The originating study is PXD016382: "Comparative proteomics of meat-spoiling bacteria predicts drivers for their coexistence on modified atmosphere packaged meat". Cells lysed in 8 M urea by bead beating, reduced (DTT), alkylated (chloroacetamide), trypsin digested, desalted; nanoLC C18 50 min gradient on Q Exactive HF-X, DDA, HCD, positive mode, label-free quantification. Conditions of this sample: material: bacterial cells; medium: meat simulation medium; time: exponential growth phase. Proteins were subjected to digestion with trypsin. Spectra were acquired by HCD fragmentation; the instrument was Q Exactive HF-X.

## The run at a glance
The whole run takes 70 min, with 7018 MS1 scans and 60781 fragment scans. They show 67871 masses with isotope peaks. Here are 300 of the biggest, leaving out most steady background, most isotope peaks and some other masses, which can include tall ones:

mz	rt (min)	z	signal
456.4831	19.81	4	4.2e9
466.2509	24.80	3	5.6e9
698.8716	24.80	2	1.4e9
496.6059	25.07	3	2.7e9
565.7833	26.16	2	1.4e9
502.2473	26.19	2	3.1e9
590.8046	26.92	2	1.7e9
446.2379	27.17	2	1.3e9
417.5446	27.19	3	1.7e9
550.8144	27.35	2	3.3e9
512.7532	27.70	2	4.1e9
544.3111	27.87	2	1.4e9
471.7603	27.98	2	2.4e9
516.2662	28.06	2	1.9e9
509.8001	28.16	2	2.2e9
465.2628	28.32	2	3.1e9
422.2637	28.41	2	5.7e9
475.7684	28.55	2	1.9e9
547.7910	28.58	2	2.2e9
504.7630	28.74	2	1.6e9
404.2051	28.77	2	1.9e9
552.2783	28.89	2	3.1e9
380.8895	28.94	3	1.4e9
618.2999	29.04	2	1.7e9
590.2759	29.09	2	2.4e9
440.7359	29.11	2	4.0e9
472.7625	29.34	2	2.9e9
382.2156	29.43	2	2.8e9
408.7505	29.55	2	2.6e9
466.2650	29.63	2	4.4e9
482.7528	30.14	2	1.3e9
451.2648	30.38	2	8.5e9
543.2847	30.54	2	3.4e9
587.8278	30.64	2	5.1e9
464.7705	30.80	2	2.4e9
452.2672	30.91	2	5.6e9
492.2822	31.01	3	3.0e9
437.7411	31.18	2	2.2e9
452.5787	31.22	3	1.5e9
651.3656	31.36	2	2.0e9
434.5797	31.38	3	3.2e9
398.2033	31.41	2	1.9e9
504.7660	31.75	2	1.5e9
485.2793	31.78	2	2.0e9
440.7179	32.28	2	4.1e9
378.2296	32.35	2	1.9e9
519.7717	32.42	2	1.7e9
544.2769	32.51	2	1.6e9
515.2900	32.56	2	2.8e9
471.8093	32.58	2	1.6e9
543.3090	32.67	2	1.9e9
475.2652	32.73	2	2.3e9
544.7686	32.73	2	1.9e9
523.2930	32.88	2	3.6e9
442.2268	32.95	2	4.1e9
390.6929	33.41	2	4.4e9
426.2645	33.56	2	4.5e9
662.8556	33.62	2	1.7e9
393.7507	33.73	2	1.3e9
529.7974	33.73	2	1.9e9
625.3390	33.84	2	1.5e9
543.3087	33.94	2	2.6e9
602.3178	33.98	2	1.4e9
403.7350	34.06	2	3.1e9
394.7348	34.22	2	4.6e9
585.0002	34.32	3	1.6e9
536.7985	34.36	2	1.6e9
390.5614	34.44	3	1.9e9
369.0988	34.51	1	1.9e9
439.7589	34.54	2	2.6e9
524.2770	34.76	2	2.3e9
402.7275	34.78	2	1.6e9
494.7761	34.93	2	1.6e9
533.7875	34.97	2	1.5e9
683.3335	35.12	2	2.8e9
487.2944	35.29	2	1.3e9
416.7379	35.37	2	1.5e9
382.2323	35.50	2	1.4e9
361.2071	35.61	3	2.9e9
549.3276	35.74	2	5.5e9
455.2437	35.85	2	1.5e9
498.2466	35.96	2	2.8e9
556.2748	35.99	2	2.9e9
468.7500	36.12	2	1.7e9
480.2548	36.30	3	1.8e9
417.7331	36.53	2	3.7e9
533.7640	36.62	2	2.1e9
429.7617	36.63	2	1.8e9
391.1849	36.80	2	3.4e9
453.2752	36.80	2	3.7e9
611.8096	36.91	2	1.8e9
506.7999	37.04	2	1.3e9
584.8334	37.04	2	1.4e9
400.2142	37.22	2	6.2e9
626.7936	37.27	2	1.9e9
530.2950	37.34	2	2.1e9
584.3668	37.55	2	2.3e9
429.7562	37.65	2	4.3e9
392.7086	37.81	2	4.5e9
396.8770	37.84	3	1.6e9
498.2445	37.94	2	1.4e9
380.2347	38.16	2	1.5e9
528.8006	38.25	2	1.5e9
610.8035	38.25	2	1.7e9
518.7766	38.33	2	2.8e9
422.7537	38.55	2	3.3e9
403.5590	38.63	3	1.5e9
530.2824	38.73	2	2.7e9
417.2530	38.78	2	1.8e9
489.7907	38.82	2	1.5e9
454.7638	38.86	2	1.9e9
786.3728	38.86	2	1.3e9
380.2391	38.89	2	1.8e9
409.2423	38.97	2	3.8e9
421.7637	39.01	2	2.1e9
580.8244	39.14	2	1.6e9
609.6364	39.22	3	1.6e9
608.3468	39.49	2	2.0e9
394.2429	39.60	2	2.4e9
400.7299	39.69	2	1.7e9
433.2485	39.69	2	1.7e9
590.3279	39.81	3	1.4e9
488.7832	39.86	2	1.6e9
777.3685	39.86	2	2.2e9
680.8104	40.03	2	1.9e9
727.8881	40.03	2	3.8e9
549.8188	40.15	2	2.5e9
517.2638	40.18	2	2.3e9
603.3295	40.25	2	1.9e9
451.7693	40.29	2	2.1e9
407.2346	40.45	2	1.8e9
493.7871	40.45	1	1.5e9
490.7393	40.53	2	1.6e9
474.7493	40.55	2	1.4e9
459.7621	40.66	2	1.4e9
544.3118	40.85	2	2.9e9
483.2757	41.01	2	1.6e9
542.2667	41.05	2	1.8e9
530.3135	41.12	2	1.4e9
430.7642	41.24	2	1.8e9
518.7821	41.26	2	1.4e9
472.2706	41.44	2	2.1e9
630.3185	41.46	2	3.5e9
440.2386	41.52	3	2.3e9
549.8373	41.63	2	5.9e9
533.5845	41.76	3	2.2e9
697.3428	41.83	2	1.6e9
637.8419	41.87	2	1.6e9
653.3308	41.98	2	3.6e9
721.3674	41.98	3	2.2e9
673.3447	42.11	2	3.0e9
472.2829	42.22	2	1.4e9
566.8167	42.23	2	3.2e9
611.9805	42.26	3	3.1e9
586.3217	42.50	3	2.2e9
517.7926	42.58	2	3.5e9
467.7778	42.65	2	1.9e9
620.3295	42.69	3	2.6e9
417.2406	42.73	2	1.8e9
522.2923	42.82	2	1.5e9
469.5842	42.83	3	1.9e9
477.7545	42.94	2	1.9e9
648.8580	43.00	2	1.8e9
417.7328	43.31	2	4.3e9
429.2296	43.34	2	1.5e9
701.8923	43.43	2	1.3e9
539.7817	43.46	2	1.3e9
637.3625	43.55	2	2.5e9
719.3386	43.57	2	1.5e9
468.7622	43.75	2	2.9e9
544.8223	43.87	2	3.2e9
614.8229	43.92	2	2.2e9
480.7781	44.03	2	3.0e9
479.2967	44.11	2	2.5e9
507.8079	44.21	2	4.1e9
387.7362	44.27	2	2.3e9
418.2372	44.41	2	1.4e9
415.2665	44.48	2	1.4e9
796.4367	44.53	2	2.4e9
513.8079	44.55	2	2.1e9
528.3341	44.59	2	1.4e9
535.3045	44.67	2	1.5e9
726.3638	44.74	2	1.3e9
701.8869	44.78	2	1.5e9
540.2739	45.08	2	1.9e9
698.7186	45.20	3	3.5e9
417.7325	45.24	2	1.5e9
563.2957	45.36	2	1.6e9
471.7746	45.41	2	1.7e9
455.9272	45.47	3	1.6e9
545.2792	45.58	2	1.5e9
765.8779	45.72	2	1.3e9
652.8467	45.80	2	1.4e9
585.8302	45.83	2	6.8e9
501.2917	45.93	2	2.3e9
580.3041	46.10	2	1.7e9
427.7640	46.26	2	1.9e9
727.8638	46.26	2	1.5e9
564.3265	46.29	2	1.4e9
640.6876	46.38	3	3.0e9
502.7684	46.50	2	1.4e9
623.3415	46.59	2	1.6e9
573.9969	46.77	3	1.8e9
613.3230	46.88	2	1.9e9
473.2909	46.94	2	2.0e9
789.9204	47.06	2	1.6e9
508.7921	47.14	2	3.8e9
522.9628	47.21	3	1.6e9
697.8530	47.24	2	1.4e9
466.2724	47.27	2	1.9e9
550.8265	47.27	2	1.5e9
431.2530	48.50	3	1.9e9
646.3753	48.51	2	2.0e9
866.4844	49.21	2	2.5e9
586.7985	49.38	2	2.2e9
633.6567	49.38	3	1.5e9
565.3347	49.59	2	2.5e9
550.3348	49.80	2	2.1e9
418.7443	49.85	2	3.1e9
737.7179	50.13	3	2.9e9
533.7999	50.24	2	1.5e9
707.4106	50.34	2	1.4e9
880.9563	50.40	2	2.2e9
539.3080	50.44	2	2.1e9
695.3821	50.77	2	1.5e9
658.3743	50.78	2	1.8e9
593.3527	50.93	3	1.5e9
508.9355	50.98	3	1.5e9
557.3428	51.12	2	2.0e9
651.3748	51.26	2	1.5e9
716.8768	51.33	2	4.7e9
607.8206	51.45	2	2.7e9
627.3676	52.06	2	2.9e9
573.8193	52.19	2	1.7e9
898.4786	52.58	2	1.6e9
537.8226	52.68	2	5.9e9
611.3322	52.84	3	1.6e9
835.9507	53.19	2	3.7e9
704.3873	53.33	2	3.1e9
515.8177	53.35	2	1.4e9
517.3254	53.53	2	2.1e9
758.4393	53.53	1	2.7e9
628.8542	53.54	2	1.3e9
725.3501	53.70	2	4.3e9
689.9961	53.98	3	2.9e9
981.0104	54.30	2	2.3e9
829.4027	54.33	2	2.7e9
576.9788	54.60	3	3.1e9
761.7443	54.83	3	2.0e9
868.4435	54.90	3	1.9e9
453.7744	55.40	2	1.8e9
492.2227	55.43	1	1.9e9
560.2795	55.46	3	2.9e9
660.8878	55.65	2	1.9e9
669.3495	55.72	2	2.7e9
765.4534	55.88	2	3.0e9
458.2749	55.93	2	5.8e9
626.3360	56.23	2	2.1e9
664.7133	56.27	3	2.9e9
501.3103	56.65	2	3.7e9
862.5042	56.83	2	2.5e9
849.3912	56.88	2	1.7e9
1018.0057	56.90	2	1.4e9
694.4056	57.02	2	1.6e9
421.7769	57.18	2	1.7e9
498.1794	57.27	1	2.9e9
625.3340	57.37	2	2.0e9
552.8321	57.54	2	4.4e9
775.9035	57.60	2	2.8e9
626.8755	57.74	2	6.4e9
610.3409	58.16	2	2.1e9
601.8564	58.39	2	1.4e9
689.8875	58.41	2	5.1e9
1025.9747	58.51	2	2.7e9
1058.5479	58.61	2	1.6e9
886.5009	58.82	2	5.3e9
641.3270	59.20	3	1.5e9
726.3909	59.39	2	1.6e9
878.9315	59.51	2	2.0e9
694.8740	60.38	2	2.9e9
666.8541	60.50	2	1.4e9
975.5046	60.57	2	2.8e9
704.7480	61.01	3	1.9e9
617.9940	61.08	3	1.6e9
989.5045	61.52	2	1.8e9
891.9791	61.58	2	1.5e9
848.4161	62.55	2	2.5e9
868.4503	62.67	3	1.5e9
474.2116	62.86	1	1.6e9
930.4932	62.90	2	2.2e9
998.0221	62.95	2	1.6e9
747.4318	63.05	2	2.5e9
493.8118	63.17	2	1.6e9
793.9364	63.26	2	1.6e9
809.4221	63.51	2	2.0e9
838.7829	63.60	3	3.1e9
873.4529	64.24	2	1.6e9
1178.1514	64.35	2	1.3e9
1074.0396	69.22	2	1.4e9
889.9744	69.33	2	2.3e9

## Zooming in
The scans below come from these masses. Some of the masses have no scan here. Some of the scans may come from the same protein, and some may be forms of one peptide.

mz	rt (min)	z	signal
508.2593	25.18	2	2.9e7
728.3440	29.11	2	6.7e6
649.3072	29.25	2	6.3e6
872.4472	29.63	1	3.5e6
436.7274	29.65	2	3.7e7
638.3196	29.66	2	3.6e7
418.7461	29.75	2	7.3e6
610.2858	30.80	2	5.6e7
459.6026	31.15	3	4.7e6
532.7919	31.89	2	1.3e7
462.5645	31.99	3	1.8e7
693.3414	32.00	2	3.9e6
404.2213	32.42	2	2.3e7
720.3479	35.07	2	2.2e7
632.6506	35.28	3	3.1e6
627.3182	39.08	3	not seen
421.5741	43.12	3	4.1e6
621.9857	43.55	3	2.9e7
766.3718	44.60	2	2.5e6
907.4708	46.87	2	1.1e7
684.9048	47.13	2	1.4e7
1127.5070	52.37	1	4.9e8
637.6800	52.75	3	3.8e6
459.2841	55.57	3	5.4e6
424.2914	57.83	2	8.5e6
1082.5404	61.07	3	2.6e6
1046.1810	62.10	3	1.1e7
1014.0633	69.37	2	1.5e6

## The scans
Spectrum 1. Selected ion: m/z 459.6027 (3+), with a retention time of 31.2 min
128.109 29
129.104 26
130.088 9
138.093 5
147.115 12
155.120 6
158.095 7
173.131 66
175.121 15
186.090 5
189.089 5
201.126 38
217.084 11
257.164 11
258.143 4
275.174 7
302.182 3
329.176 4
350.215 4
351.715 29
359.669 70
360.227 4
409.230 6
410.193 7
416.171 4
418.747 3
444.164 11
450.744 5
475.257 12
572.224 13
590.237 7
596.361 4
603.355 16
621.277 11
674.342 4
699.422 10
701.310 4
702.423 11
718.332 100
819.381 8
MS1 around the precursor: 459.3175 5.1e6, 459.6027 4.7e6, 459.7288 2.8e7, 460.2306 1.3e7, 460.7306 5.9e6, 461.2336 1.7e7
Identified fragments: 175.121 is y1+; 699.422 is y6+; 350.215 is y6++; 418.747 is y7++; 596.361 is y10++; 186.090 is b2+; 158.095 is a2+
Best hit: NAINKHPNISIR
Match confidence: 90%
Close rivals: -
Source protein: DNA/RNA non-specific endonuclease (KII88_02175, A0AB35FXG8)

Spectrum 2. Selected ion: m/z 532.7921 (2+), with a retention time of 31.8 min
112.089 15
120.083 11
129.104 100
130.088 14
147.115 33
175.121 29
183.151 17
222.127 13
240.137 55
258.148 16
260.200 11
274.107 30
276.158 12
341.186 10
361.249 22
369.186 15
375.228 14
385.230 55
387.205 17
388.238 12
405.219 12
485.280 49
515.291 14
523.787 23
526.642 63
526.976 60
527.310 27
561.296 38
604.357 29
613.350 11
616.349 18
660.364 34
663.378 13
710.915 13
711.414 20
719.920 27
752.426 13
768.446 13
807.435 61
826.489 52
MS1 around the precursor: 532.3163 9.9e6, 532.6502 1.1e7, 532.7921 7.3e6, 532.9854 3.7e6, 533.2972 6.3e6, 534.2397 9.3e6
Identified fragments: 147.115 is y1+; 276.158 is y2+; 375.228 is y3+; 561.296 is y5+; 660.364 is y6+; 807.435 is y7+; 258.148 is b2+; 405.219 is b3+; 129.104 is y1-H2O+; 130.088 is y1-NH3+; 240.137 is b2-H2O+; 387.205 is b3-H2O+; 523.787 is parent-H2O++; 120.083 is imm F
Best hit: EKFVADVEK
Match confidence: 99%
Close rivals: -
Source protein: Diacylglycerol kinase family lipid kinase (KII88_09590, A0AB35G1J6)

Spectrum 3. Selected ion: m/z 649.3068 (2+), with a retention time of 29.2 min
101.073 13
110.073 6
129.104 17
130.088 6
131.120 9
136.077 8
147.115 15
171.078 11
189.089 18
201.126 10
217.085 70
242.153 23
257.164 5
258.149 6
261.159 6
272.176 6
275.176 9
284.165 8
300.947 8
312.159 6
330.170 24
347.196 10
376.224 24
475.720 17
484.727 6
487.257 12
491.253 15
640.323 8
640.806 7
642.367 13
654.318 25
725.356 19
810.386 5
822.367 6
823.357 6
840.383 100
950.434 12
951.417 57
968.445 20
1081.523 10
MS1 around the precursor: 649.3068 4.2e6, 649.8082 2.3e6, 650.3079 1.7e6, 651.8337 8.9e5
Identified fragments: no assignments
Best hit: unidentified

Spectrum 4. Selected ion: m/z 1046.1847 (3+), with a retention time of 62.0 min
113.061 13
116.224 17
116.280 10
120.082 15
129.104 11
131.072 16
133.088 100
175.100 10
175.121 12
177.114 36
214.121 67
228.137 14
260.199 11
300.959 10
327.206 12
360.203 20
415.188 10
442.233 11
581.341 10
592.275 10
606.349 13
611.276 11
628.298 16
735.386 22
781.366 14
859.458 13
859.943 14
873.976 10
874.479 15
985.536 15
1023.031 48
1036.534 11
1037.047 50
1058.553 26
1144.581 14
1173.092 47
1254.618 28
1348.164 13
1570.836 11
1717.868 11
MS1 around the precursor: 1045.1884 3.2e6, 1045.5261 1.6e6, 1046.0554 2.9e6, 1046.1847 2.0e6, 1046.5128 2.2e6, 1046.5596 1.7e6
Identified fragments: 175.121 is y1+; 360.203 is y3+; 606.349 is y5+; 735.386 is y6+; 985.536 is y8+; 1570.836 is y13+; 1717.868 is y14+; 859.458 is y14++; 1023.031 is y17++; 1058.553 is y18++; 1144.581 is y20++; 1173.092 is y21++; 1254.618 is y22++; 214.121 is b2+; 327.206 is b3+; 442.233 is b4+; 628.298 is b6+; 611.276 is b6-NH3+; 228.137 is int. NL; 415.188 is int. LDGE; 120.082 is imm F
Best hit: VNLDGEYGGDAPMVFTDLQQHIEFVANR picked at isotope +1
Match confidence: 90%
Close rivals: -
Source protein: Diacylglycerol kinase family lipid kinase (KII88_09590, A0AB35G1J6)

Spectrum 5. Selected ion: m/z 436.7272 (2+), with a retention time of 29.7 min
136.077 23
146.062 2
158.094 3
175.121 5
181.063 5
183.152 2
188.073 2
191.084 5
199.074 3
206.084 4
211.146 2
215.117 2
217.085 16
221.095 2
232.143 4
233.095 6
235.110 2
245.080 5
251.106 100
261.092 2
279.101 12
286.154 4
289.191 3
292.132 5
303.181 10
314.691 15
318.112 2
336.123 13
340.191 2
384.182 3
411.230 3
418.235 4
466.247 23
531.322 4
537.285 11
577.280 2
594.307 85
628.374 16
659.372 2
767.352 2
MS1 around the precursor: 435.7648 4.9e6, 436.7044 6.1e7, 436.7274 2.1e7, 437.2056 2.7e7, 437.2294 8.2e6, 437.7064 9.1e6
Identified fragments: 289.191 is y3+; 418.235 is y4+; 531.322 is y5+; 628.374 is y6+; 314.691 is y6++; 245.080 is b2+; 217.085 is a2+
Best hit: DEPLEAAK
Match confidence: 90%
Close rivals: -
Source protein: Diacylglycerol kinase family lipid kinase (KII88_09590, A0AB35G1J6)

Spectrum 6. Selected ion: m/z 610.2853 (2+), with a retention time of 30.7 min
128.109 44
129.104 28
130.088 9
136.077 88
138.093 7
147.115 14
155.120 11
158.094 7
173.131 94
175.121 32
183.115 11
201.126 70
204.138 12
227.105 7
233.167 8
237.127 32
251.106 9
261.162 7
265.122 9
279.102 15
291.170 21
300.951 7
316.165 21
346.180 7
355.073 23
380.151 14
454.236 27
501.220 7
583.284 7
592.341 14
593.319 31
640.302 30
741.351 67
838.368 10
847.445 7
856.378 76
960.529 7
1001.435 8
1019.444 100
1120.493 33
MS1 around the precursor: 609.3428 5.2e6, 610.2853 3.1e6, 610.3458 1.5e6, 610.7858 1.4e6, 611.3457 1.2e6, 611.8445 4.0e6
Identified fragments: 147.115 is y1+; 204.138 is y2+; 291.170 is y3+; 454.236 is y4+; 583.284 is y5+; 640.302 is y6+; 741.351 is y7+; 856.378 is y8+; 1019.444 is y9+; 1120.493 is y10+; 201.126 is b2+; 129.104 is y1-H2O+; 130.088 is y1-NH3+; 838.368 is y8-H2O+; 1001.435 is y9-H2O+; 501.220 is y9-H2O++; 183.115 is b2-H2O+; 346.180 is b3-H2O+; 173.131 is a2+; 237.127 is int. TY-CO; 251.106 is int. YS; 265.122 is int. TY; 279.102 is int. YD; 380.151 is int. TYD; 136.077 is imm Y
Best hit: VTYDTGEYSGK
Match confidence: 99%
Close rivals: -
Source protein: Diacylglycerol kinase family lipid kinase (KII88_09590, A0AB35G1J6)

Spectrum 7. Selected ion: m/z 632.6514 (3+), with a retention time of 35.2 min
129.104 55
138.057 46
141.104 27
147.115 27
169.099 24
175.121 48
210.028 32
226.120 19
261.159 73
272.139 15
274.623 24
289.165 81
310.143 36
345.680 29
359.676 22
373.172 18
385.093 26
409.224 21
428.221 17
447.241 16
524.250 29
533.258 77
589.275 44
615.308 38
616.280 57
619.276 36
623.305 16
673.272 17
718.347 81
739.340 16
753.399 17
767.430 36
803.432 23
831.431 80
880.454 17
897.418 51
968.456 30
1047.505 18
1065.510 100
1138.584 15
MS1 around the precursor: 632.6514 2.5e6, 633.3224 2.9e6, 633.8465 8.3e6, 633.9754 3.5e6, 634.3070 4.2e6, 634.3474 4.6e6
Identified fragments: 175.121 is y1+; 409.224 is y3+; 524.250 is y4+; 739.340 is y6+; 897.418 is y8+; 968.456 is y9+; 1065.510 is y10+; 533.258 is y10++; 274.623 is b4++; 619.276 is b5+; 310.143 is b5++; 718.347 is b6+; 359.676 is b6++; 831.431 is b7+; 1047.505 is y10-H2O+; 767.430 is b7-CH4SO+; 803.432 is a7+; 141.104 is int. PA-CO; 169.099 is int. PA; 226.120 is int. PAG; 428.221 is int. PAGTT
Best hit: RPM(ox)M(ox)AVIPAGTTNDYAR
Match confidence: 99%
Close rivals: -
Source protein: Diacylglycerol kinase family lipid kinase (KII88_09590, A0AB35G1J6)

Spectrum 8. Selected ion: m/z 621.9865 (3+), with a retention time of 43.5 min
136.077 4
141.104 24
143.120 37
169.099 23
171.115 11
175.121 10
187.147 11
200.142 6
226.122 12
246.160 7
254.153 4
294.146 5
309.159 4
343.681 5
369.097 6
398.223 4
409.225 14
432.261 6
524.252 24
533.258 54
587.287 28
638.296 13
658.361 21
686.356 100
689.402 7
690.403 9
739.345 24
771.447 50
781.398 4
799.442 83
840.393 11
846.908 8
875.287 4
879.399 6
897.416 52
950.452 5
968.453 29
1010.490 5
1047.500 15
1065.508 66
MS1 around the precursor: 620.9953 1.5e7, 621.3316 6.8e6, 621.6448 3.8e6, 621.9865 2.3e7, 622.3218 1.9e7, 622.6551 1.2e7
Against scan 7, the neutral mass is about 31.99 Da lighter. Shared peaks include scan 7's y1+, y3+, y4+, y6+, y8+, y9+, y10+ and y10++. Shifted by that mass, divided by the ion's charge: that scan's b5+ to 587.287, b5++ to 294.146, b6+ to 686.356, b6++ to 343.681, b7+ to 799.442.
Identified fragments: 175.121 is y1+; 246.160 is y2+; 409.225 is y3+; 524.252 is y4+; 638.296 is y5+; 739.345 is y6+; 840.393 is y7+; 897.416 is y8+; 968.453 is y9+; 1065.508 is y10+; 533.258 is y10++; 587.287 is b5+; 294.146 is b5++; 686.356 is b6+; 343.681 is b6++; 799.442 is b7+; 879.399 is y8-H2O+; 950.452 is y9-H2O+; 1047.500 is y10-H2O+; 658.361 is a6+; 771.447 is a7+; 141.104 is int. PA-CO; 143.120 is int. AV-CO; 169.099 is int. PA; 171.115 is int. AV; 226.122 is int. PAG; 136.077 is imm Y
Best hit: RPMMAVIPAGTTNDYAR
Match confidence: 99%
Close rivals: -
Source protein: Diacylglycerol kinase family lipid kinase (KII88_09590, A0AB35G1J6)

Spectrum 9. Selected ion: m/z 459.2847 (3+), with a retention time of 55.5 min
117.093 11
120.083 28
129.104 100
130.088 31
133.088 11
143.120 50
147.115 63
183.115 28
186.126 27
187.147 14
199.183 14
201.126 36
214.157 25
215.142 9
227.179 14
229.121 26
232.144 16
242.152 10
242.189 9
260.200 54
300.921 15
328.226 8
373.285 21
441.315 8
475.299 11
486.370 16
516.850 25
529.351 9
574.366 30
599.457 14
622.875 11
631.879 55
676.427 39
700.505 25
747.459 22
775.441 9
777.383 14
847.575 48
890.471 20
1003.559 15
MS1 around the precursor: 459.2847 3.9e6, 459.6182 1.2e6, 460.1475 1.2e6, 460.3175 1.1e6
Identified fragments: 147.115 is y1+; 260.200 is y2+; 373.285 is y3+; 187.147 is y3++; 486.370 is y4+; 599.457 is y5+; 700.505 is y6+; 847.575 is y7+; 516.850 is y9++; 574.366 is y10++; 631.879 is y11++; 229.121 is b2+; 777.383 is b7+; 890.471 is b8+; 1003.559 is b9+; 129.104 is y1-H2O+; 130.088 is y1-NH3+; 242.189 is y2-H2O+; 622.875 is y11-H2O++; 201.126 is a2+; 186.126 is int. GK; 199.183 is int. LL-CO; 215.142 is int. TL; 227.179 is int. LL; 328.226 is int. TLL; 441.315 is int. TLLI; 475.299 is int. FTLL; 120.083 is imm F
Best hit: LDDGKFTLLIIK
Match confidence: 99%
Close rivals: -
Source protein: Diacylglycerol kinase family lipid kinase (KII88_09590, A0AB35G1J6)

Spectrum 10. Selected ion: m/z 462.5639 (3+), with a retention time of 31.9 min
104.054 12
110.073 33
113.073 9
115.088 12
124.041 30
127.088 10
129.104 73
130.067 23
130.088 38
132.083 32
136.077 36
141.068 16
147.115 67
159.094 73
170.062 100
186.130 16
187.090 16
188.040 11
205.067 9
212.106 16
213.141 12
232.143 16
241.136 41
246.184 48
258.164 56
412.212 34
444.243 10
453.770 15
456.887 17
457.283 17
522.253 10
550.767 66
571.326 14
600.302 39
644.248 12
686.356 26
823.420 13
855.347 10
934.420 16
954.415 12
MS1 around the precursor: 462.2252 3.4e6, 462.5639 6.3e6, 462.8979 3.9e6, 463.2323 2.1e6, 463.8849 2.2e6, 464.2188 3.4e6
Identified fragments: 147.115 is y1+; 246.184 is y2+; 457.283 is y4+; 571.326 is y5+; 686.356 is y6+; 823.420 is y7+; 412.212 is y7++; 522.253 is y9++; 550.767 is y10++; 600.302 is y11++; 129.104 is y1-H2O+; 130.088 is y1-NH3+; 258.164 is a2+; 456.887 is parent-NH3+++; 212.106 is int. NP; 110.073 is imm H; 136.077 is imm Y; 159.094 is imm W
Best hit: WVGGYHDNPNVK
Match confidence: 99%
Close rivals: -
Source protein: DNA/RNA non-specific endonuclease (KII88_02175, A0AB35FXG8)

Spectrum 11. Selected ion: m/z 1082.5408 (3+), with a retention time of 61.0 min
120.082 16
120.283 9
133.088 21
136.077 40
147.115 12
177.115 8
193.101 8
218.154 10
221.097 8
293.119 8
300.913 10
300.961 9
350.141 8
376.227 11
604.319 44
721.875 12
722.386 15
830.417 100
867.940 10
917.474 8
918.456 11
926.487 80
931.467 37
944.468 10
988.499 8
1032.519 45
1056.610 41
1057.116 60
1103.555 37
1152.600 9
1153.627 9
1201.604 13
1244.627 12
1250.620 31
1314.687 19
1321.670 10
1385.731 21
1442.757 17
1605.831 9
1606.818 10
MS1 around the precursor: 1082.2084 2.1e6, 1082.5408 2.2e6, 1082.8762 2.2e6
Identified fragments: 147.115 is y1+; 218.154 is y2+; 376.227 is y4+; 604.319 is y6+; 830.417 is y8+; 931.467 is y9+; 1032.519 is y10+; 1103.555 is y11+; 1250.620 is y12+; 1321.670 is y13+; 1201.604 is b10+; 1314.687 is b11+; 1385.731 is b12+; 1442.757 is b13+; 721.875 is b13++; 1605.831 is b14+; 867.940 is b15++; 918.456 is b16++; 988.499 is b18-H2O++; 193.101 is int. GY-CO; 221.097 is int. GY; 293.119 is int. YE; 350.141 is int. GYE; 120.082 is imm F; 136.077 is imm Y
Best hit: EMLAILHTYELAGYETSAFATTPEPMSAAK picked at isotope +2
Match confidence: 98%
Close rivals: -
Source protein: Diacylglycerol kinase family lipid kinase (KII88_09590, A0AB35G1J6)

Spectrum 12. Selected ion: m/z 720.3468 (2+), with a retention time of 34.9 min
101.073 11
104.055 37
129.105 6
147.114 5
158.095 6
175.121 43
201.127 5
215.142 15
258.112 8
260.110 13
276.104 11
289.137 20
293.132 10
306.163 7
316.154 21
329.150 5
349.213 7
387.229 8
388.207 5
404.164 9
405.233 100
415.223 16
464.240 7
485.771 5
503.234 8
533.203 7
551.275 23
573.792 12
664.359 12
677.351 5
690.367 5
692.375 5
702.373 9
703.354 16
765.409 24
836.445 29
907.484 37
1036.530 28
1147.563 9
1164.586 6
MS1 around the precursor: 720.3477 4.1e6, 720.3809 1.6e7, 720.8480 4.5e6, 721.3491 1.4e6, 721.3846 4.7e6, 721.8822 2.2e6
Identified fragments: 147.114 is y1+; 349.213 is y3+; 464.240 is y4+; 551.275 is y5+; 664.359 is y6+; 765.409 is y7+; 836.445 is y8+; 907.484 is y9+; 1036.530 is y10+; 1164.586 is y11+; 276.104 is b3+; 404.164 is b4+; 533.203 is b5+; 129.105 is y1-H2O+; 1147.563 is y11-NH3+; 573.792 is y11-H2O++; 201.127 is int. IS; 215.142 is int. TI; 258.112 is int. QE; 260.110 is int. MQ; 316.154 is int. ISD; 329.150 is int. QEA; 101.073 is imm Q; 104.055 is imm M
Best hit: SGMQEAATISDTTK
Match confidence: 99%
Close rivals: -
Source protein: Diacylglycerol kinase family lipid kinase (KII88_09590, A0AB35G1J6)

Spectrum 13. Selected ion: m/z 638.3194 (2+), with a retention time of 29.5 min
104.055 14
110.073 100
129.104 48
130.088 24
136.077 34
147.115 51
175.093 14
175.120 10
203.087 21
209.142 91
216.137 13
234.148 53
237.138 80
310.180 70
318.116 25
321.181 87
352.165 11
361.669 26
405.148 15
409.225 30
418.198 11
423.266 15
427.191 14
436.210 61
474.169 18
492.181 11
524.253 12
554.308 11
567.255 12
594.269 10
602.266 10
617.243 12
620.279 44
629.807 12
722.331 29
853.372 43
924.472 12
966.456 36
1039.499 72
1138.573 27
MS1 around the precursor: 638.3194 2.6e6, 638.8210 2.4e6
Identified fragments: 147.115 is y1+; 310.180 is y2+; 423.266 is y3+; 554.308 is y4+; 924.472 is y7+; 1039.499 is y8+; 1138.573 is y9+; 237.138 is b2+; 352.165 is b3+; 594.269 is b5+; 722.331 is b6+; 361.669 is b6++; 853.372 is b7+; 427.191 is b7++; 966.456 is b8+; 129.104 is y1-H2O+; 130.088 is y1-NH3+; 209.142 is a2+; 629.807 is parent-NH3++; 104.055 is imm M; 110.073 is imm H; 136.077 is imm Y
Best hit: HVDNQQMIYK
Match confidence: 99%
Close rivals: -
Source protein: Diacylglycerol kinase family lipid kinase (KII88_09590, A0AB35G1J6)

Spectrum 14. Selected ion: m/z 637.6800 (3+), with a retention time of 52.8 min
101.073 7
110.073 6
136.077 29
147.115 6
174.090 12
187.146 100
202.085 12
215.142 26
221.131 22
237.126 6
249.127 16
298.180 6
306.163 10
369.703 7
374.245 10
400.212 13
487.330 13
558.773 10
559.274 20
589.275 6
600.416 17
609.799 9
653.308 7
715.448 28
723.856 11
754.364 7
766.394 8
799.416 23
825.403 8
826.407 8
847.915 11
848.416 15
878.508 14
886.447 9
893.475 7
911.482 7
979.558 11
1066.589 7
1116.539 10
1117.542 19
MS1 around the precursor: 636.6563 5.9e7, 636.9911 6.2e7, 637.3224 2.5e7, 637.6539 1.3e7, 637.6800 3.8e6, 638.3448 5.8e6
Identified fragments: 589.275 is y5+; 799.416 is y7+; 400.212 is y7++; 886.447 is y8+; 911.482 is b8+; 893.475 is b8-H2O+; 101.073 is imm Q
Best hit: WRPVDGLSLSPLDNQGR picked at isotope +1
Match confidence: 90%
Close rivals: -
Source protein: DNA/RNA non-specific endonuclease (KII88_02175, A0AB35FXG8)

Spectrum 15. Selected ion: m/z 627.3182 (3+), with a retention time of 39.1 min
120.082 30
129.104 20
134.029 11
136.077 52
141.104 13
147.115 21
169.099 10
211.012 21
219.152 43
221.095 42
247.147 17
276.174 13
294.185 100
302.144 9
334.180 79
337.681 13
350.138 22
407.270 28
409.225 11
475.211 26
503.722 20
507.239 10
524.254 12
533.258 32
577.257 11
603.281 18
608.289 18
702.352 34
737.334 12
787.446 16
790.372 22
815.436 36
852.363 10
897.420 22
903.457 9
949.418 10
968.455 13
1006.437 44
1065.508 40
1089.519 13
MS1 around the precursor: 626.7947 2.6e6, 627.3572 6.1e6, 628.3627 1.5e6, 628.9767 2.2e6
Relative to scan 7, this peptide measures about 16.00 Da lighter. Shared peaks include scan 7's y3+, y4+, y8+, y9+, y10+ and y10++. Moved by the same mass, divided by the ion's charge: that scan's b5+ to 603.281, b5++ to 302.144, b6+ to 702.352, b7+ to 815.436.
Identified fragments: 409.225 is y3+; 524.254 is y4+; 897.420 is y8+; 968.455 is y9+; 1065.508 is y10+; 533.258 is y10++; 603.281 is b5+; 302.144 is b5++; 702.352 is b6+; 815.436 is b7+; 787.446 is a7+; 350.138 is int. DYA; 136.077 is imm Y
Best hit: RPMM(ox)AVIPAGTTNDYAR
Match confidence: 50%
Close rivals: RPM(ox)MAVIPAGTTNDYAR (confidence 35%)
Localization is not certain.
Source protein: Diacylglycerol kinase family lipid kinase (KII88_09590, A0AB35G1J6)
Probably mixed in: VFGPDETMSNR/2 at m/z 626.79, with 247.147 is b2+; 507.239 is y4+; 608.289 is y5+; 737.334 is y6+; 852.363 is y7+; 949.418 is y8+; 1006.437 is y9+

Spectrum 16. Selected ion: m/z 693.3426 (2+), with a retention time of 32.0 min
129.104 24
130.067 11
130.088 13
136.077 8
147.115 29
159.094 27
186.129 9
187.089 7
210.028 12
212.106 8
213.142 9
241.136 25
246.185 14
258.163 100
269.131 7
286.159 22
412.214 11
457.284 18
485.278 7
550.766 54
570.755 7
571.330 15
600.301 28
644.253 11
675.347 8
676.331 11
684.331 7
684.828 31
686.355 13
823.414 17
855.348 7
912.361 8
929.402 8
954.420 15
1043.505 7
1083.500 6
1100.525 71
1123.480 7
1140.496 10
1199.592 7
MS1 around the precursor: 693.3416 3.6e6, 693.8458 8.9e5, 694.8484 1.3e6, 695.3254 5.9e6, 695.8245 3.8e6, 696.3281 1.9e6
Same neutral mass as scan 10, in a different charge state and at about the same time. The peaks in common include that scan's y2+, y4+, y5+, y6+, y7+, y7++, y10++ and y11++.
Identified fragments: 147.115 is y1+; 246.185 is y2+; 457.284 is y4+; 571.330 is y5+; 686.355 is y6+; 823.414 is y7+; 412.214 is y7++; 1043.505 is y9+; 1100.525 is y10+; 550.766 is y10++; 1199.592 is y11+; 600.301 is y11++; 286.159 is b2+; 929.402 is b8+; 1140.496 is b10+; 570.755 is b10++; 129.104 is y1-H2O+; 130.088 is y1-NH3+; 1083.500 is y10-NH3+; 1123.480 is b10-NH3+; 258.163 is a2+; 684.331 is parent-H2O++; 684.828 is parent-NH3++; 212.106 is int. NP; 136.077 is imm Y; 159.094 is imm W
Best hit: WVGGYHDNPNVK
Match confidence: 99%
Close rivals: -
Source protein: DNA/RNA non-specific endonuclease (KII88_02175, A0AB35FXG8)

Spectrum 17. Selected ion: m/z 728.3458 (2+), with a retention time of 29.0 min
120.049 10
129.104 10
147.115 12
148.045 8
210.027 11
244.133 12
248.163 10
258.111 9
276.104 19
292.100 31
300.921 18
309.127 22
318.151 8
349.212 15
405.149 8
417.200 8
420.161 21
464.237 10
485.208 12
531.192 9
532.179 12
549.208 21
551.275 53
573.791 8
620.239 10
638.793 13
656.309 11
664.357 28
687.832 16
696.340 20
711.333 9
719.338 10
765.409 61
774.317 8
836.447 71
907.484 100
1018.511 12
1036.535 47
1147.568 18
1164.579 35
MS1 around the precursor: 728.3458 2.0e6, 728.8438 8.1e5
Compared with scan 12, this peptide measures about 16.00 Da heavier. The peaks in common include that scan's y4+, y5+, y6+, y7+, y8+, y9+, y10+ and y11+. Moved by the same mass: scan 12's b3+ to 292.100, b4+ to 420.161, b5+ to 549.208.
Identified fragments: 147.115 is y1+; 248.163 is y2+; 349.212 is y3+; 464.237 is y4+; 551.275 is y5+; 664.357 is y6+; 765.409 is y7+; 836.447 is y8+; 907.484 is y9+; 1036.535 is y10+; 1164.579 is y11+; 656.309 is y12++; 292.100 is b3+; 420.161 is b4+; 549.208 is b5+; 620.239 is b6+; 129.104 is y1-H2O+; 1018.511 is y10-H2O+; 1147.568 is y11-NH3+; 573.791 is y11-H2O++; 485.208 is b5-CH4SO+; 531.192 is b5-H2O+; 532.179 is b5-NH3+; 774.317 is b8-H2O+; 696.340 is parent-CH4SO++; 719.338 is parent-H2O++; 244.133 is int. AAT; 258.111 is int. QE; 276.104 is int. M(ox)Q; 405.149 is int. M(ox)QE; 417.200 is int. TISD
Best hit: SGM(ox)QEAATISDTTK
Match confidence: 99%
Close rivals: -
Source protein: Diacylglycerol kinase family lipid kinase (KII88_09590, A0AB35G1J6)

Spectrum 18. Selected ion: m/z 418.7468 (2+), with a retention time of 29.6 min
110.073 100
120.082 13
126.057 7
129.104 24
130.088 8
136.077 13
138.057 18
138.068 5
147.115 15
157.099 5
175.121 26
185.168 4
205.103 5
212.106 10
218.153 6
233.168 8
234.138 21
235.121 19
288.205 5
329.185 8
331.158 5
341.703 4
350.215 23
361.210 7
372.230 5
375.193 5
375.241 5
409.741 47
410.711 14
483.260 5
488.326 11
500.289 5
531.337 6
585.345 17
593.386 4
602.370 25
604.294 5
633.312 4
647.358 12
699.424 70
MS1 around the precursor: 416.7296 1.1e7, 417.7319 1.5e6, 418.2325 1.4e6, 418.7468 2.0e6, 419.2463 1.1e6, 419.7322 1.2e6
Compared with scan 1, the neutral mass is about 540.31 Da lighter. The peaks in common include scan 1's y1+, y6+ and y6++.
Identified fragments: 175.121 is y1+; 288.205 is y2+; 375.241 is y3+; 488.326 is y4+; 602.370 is y5+; 699.424 is y6+; 350.215 is y6++; 235.121 is b2+; 585.345 is y5-NH3+; 341.703 is y6-NH3++; 331.158 is b3-H2O+; 409.741 is parent-H2O++; 212.106 is int. PN; 110.073 is imm H
Best hit: HPNISIR
Match confidence: 99%
Close rivals: -
Source protein: DNA/RNA non-specific endonuclease (KII88_02175, A0AB35FXG8)

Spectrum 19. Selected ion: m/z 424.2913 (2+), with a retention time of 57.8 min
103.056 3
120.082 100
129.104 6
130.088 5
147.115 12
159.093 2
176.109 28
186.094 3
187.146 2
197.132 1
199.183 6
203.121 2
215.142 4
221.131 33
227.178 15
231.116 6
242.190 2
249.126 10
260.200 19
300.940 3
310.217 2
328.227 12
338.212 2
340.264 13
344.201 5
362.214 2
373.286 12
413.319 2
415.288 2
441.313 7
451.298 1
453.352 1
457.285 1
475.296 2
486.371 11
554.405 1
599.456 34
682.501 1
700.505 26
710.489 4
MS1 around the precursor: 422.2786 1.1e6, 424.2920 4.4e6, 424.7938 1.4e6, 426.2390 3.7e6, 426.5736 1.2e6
Relative to scan 9, this peptide measures about 528.26 Da lighter. The peaks in common include that scan's y1+, y2+, y3+, y4+, y5+ and y6+. Shifted by that mass: that scan's b7+ to 249.126 (b2+ here), b8+ to 362.214 (b3+ here), b9+ to 475.296 (b4+ here).
Identified fragments: 147.115 is y1+; 260.200 is y2+; 373.286 is y3+; 486.371 is y4+; 599.456 is y5+; 700.505 is y6+; 249.126 is b2+; 362.214 is b3+; 475.296 is b4+; 129.104 is y1-H2O+; 130.088 is y1-NH3+; 242.190 is y2-H2O+; 682.501 is y6-H2O+; 231.116 is b2-H2O+; 344.201 is b3-H2O+; 457.285 is b4-H2O+; 221.131 is a2+; 415.288 is parent-H2O++; 187.146 is int. TL-CO; 197.132 is int. TL-H2O; 199.183 is int. LL-CO; 215.142 is int. TL; 227.178 is int. LL; 310.217 is int. TLL-H2O; 328.227 is int. TLL; 340.264 is int. LLI; 441.313 is int. TLLI; 453.352 is int. LLII; 120.082 is imm F
Best hit: FTLLIIK
Match confidence: 99%
Close rivals: -
Source protein: Diacylglycerol kinase family lipid kinase (KII88_09590, A0AB35G1J6)

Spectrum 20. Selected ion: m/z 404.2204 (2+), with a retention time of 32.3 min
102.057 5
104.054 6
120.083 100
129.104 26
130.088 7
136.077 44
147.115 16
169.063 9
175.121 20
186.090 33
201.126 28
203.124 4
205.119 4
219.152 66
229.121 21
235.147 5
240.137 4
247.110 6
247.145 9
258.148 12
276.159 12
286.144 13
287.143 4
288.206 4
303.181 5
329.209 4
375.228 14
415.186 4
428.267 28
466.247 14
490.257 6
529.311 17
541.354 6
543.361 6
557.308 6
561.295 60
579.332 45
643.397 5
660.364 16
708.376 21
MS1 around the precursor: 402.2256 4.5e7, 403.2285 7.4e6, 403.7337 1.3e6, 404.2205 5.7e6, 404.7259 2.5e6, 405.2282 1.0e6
Relative to scan 2, this peptide measures about 257.14 Da lighter. Recurring here: scan 2's y1+, y2+, y3+, y5+ and y6+.
Identified fragments: 147.115 is y1+; 276.159 is y2+; 375.228 is y3+; 490.257 is y4+; 561.295 is y5+; 660.364 is y6+; 247.145 is b2+; 129.104 is y1-H2O+; 130.088 is y1-NH3+; 258.148 is y2-H2O+; 219.152 is a2+; 201.126 is int. VE-CO; 229.121 is int. VE; 286.144 is int. VAD; 415.186 is int. ADVE; 102.057 is imm E; 120.083 is imm F
Best hit: FVADVEK
Match confidence: 99%
Close rivals: -
Source protein: Diacylglycerol kinase family lipid kinase (KII88_09590, A0AB35G1J6)

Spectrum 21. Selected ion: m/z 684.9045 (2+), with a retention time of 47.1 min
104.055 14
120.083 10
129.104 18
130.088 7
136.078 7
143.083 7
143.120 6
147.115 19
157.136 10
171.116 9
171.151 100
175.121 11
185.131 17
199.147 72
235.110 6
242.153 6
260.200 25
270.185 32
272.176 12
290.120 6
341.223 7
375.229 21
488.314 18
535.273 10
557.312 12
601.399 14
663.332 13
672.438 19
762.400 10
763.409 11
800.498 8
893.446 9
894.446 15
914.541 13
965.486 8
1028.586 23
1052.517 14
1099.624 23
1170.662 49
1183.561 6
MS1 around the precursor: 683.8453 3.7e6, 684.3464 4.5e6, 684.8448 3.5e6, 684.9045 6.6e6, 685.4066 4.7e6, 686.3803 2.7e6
Identified fragments: 147.115 is y1+; 260.200 is y2+; 375.229 is y3+; 488.314 is y4+; 601.399 is y5+; 672.438 is y6+; 800.498 is y7+; 914.541 is y8+; 1028.586 is y9+; 1099.624 is y10+; 1170.662 is y11+; 199.147 is b2+; 270.185 is b3+; 341.223 is b4+; 129.104 is y1-H2O+; 130.088 is y1-NH3+; 171.151 is a2+; 143.083 is int. AA; 143.120 is int. VA-CO; 171.116 is int. VA; 242.153 is int. VAA
Best hit: VVAANNQALLDLK
Match confidence: 99%
Close rivals: -
Source protein: DNA/RNA non-specific endonuclease (KII88_02175, A0AB35FXG8)
Probably mixed in: LAMSAMVQGTAMR/2 at m/z 683.84, with 175.121 is y1+; 185.131 is b2+; 535.273 is y5+; 663.332 is y6+; 762.400 is y7+; 893.446 is y8+

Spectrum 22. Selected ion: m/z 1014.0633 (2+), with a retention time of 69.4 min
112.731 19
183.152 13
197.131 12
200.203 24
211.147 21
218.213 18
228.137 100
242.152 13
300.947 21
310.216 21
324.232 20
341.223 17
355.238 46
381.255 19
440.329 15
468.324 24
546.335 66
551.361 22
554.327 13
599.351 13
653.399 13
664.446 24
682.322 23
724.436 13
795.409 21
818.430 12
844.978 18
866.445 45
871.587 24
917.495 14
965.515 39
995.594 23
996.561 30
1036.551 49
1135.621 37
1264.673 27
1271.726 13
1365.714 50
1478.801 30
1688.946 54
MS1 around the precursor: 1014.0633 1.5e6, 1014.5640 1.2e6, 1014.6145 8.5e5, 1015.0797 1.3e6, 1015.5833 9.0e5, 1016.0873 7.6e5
Identified fragments: 818.430 is y8+; 917.495 is y9+; 1271.726 is y12+
Best hit: ESNLAQILQIVAQMLNGGK
Match confidence: 60%
Close rivals: -
Source protein: Diacylglycerol kinase family lipid kinase (KII88_09590, A0AB35G1J6), if the peptide is right

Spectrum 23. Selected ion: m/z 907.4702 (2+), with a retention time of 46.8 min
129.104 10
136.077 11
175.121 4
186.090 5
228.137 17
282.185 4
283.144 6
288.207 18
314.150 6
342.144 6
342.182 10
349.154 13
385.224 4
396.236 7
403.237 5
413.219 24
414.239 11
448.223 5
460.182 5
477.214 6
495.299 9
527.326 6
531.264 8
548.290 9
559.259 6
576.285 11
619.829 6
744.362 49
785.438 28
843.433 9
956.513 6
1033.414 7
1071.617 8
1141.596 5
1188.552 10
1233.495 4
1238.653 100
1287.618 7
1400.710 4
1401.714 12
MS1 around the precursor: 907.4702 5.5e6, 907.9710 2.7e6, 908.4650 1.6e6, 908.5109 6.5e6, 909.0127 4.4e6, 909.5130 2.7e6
Identified fragments: 175.121 is y1+; 288.207 is y2+; 403.237 is y3+; 744.362 is y6+; 843.433 is y7+; 956.513 is y8+; 1141.596 is y10+; 1238.653 is y11+; 619.829 is y11++; 1401.714 is y12+; 228.137 is b2+; 342.182 is b3+; 413.219 is b4+; 576.285 is b5+; 385.224 is y3-H2O+; 559.259 is b5-NH3+; 548.290 is a5+; 186.090 is int. NA; 283.144 is int. PGQ; 314.150 is int. QNA; 349.154 is int. NAY; 477.214 is int. QNAY; 495.299 is int. PGQLV; 136.077 is imm Y
Best hit: VQNAYPGQLVPEDDIR
Match confidence: 99%
Close rivals: -
Source protein: DNA/RNA non-specific endonuclease (KII88_02175, A0AB35FXG8)

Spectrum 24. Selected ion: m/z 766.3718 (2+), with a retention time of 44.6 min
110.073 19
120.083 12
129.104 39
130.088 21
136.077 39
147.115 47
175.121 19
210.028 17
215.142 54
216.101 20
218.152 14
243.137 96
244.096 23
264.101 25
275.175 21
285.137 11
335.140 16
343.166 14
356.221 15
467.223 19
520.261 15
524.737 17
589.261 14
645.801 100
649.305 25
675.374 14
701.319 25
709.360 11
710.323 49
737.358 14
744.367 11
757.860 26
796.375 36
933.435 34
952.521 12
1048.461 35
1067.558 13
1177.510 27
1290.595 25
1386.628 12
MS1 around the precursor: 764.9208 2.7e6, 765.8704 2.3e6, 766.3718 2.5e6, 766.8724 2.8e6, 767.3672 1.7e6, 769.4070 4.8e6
Identified fragments: 147.115 is y1+; 218.152 is y2+; 275.175 is y3+; 520.261 is y5+; 649.305 is y6+; 796.375 is y7+; 933.435 is y8+; 467.223 is y8++; 243.137 is b2+; 356.221 is b3+; 129.104 is y1-H2O+; 130.088 is y1-NH3+; 701.319 is y12-NH3++; 215.142 is a2+; 757.860 is parent-NH3++; 216.101 is int. EN-CO; 244.096 is int. EN; 285.137 is int. HF; 110.073 is imm H; 120.083 is imm F
Best hit: IELENHFENMGAK
Match confidence: 99%
Close rivals: -
Source protein: Chaperonin GroEL (groL, A0A5F0MH59, Carnobacterium divergens)

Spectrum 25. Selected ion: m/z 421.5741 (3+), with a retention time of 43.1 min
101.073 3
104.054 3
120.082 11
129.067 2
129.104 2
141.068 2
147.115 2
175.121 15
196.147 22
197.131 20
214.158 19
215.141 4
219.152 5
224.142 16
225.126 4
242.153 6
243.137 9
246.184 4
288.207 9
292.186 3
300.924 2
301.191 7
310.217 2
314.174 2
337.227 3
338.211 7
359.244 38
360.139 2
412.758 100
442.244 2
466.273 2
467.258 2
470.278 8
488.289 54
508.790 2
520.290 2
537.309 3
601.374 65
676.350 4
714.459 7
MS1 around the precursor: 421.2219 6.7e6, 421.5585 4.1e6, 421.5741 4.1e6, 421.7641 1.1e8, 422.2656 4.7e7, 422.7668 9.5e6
Identified fragments: 147.115 is y1+; 246.184 is y2+; 508.790 is y9++; 129.104 is y1-H2O+; 219.152 is a2+; 120.082 is imm F
Best hit: FVADVEKLDVK
Match confidence: 85%
Close rivals: -
Source protein: Diacylglycerol kinase family lipid kinase (KII88_09590, A0AB35G1J6)

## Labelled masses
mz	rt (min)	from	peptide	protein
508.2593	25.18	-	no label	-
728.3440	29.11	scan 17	SGM(ox)QEAATISDTTK	Diacylglycerol kinase family lipid kinase (A0AB35G1J6)
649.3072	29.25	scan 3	no label	-
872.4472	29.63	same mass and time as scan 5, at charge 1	DEPLEAAK	Diacylglycerol kinase family lipid kinase (A0AB35G1J6)
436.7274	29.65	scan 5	DEPLEAAK	Diacylglycerol kinase family lipid kinase (A0AB35G1J6)
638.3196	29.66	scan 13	HVDNQQMIYK	Diacylglycerol kinase family lipid kinase (A0AB35G1J6)
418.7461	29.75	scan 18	HPNISIR	DNA/RNA non-specific endonuclease (A0AB35FXG8)
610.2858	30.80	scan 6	VTYDTGEYSGK	Diacylglycerol kinase family lipid kinase (A0AB35G1J6)
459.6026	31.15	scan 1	NAINKHPNISIR	DNA/RNA non-specific endonuclease (A0AB35FXG8)
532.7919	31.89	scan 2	EKFVADVEK	Diacylglycerol kinase family lipid kinase (A0AB35G1J6)
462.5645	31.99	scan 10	WVGGYHDNPNVK	DNA/RNA non-specific endonuclease (A0AB35FXG8)
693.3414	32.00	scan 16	WVGGYHDNPNVK	DNA/RNA non-specific endonuclease (A0AB35FXG8)
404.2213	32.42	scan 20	FVADVEK	Diacylglycerol kinase family lipid kinase (A0AB35G1J6)
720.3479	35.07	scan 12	SGMQEAATISDTTK	Diacylglycerol kinase family lipid kinase (A0AB35G1J6)
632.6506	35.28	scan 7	RPM(ox)M(ox)AVIPAGTTNDYAR	Diacylglycerol kinase family lipid kinase (A0AB35G1J6)
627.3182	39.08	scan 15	RPMM(ox)AVIPAGTTNDYAR (site uncertain)	Diacylglycerol kinase family lipid kinase (A0AB35G1J6)
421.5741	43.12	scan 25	FVADVEKLDVK	Diacylglycerol kinase family lipid kinase (A0AB35G1J6)
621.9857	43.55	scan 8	RPMMAVIPAGTTNDYAR	Diacylglycerol kinase family lipid kinase (A0AB35G1J6)
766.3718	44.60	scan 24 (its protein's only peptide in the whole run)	IELENHFENMGAK	groL (rests on one peptide)
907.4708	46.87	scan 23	VQNAYPGQLVPEDDIR	DNA/RNA non-specific endonuclease (A0AB35FXG8)
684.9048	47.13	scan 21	VVAANNQALLDLK	DNA/RNA non-specific endonuclease (A0AB35FXG8)
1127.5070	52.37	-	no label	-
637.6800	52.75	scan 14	WRPVDGLSLSPLDNQGR picked at isotope +1	DNA/RNA non-specific endonuclease (A0AB35FXG8)
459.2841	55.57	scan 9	LDDGKFTLLIIK	Diacylglycerol kinase family lipid kinase (A0AB35G1J6)
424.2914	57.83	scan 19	FTLLIIK	Diacylglycerol kinase family lipid kinase (A0AB35G1J6)
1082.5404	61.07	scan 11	EMLAILHTYELAGYETSAFATTPEPMSAAK picked at isotope +2	Diacylglycerol kinase family lipid kinase (A0AB35G1J6)
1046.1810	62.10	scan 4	VNLDGEYGGDAPMVFTDLQQHIEFVANR picked at isotope +1	Diacylglycerol kinase family lipid kinase (A0AB35G1J6)
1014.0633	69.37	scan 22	ESNLAQILQIVAQMLNGGK (uncertain)	Diacylglycerol kinase family lipid kinase (A0AB35G1J6), if the peptide is right

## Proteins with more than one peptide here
- Scans 1, 10, 14, 16, 18, 21 and 23: 6 peptides of DNA/RNA non-specific endonuclease (KII88_02175, A0AB35FXG8). These scans cover residues 51-63, 98-114, 157-168 and 204-231 of its 291 residues.
- Scans 2, 4, 5, 6, 7, 8, 9, 11, 12, 13, 15, 17, 19, 20 and 25: 12 peptides of Diacylglycerol kinase family lipid kinase (KII88_09590, A0AB35G1J6). These scans cover residues 19-48, 83-99, 106-113, 184-194, 218-229, 249-258 and 275-329 of its 329 residues. Scan 22 may belong here too.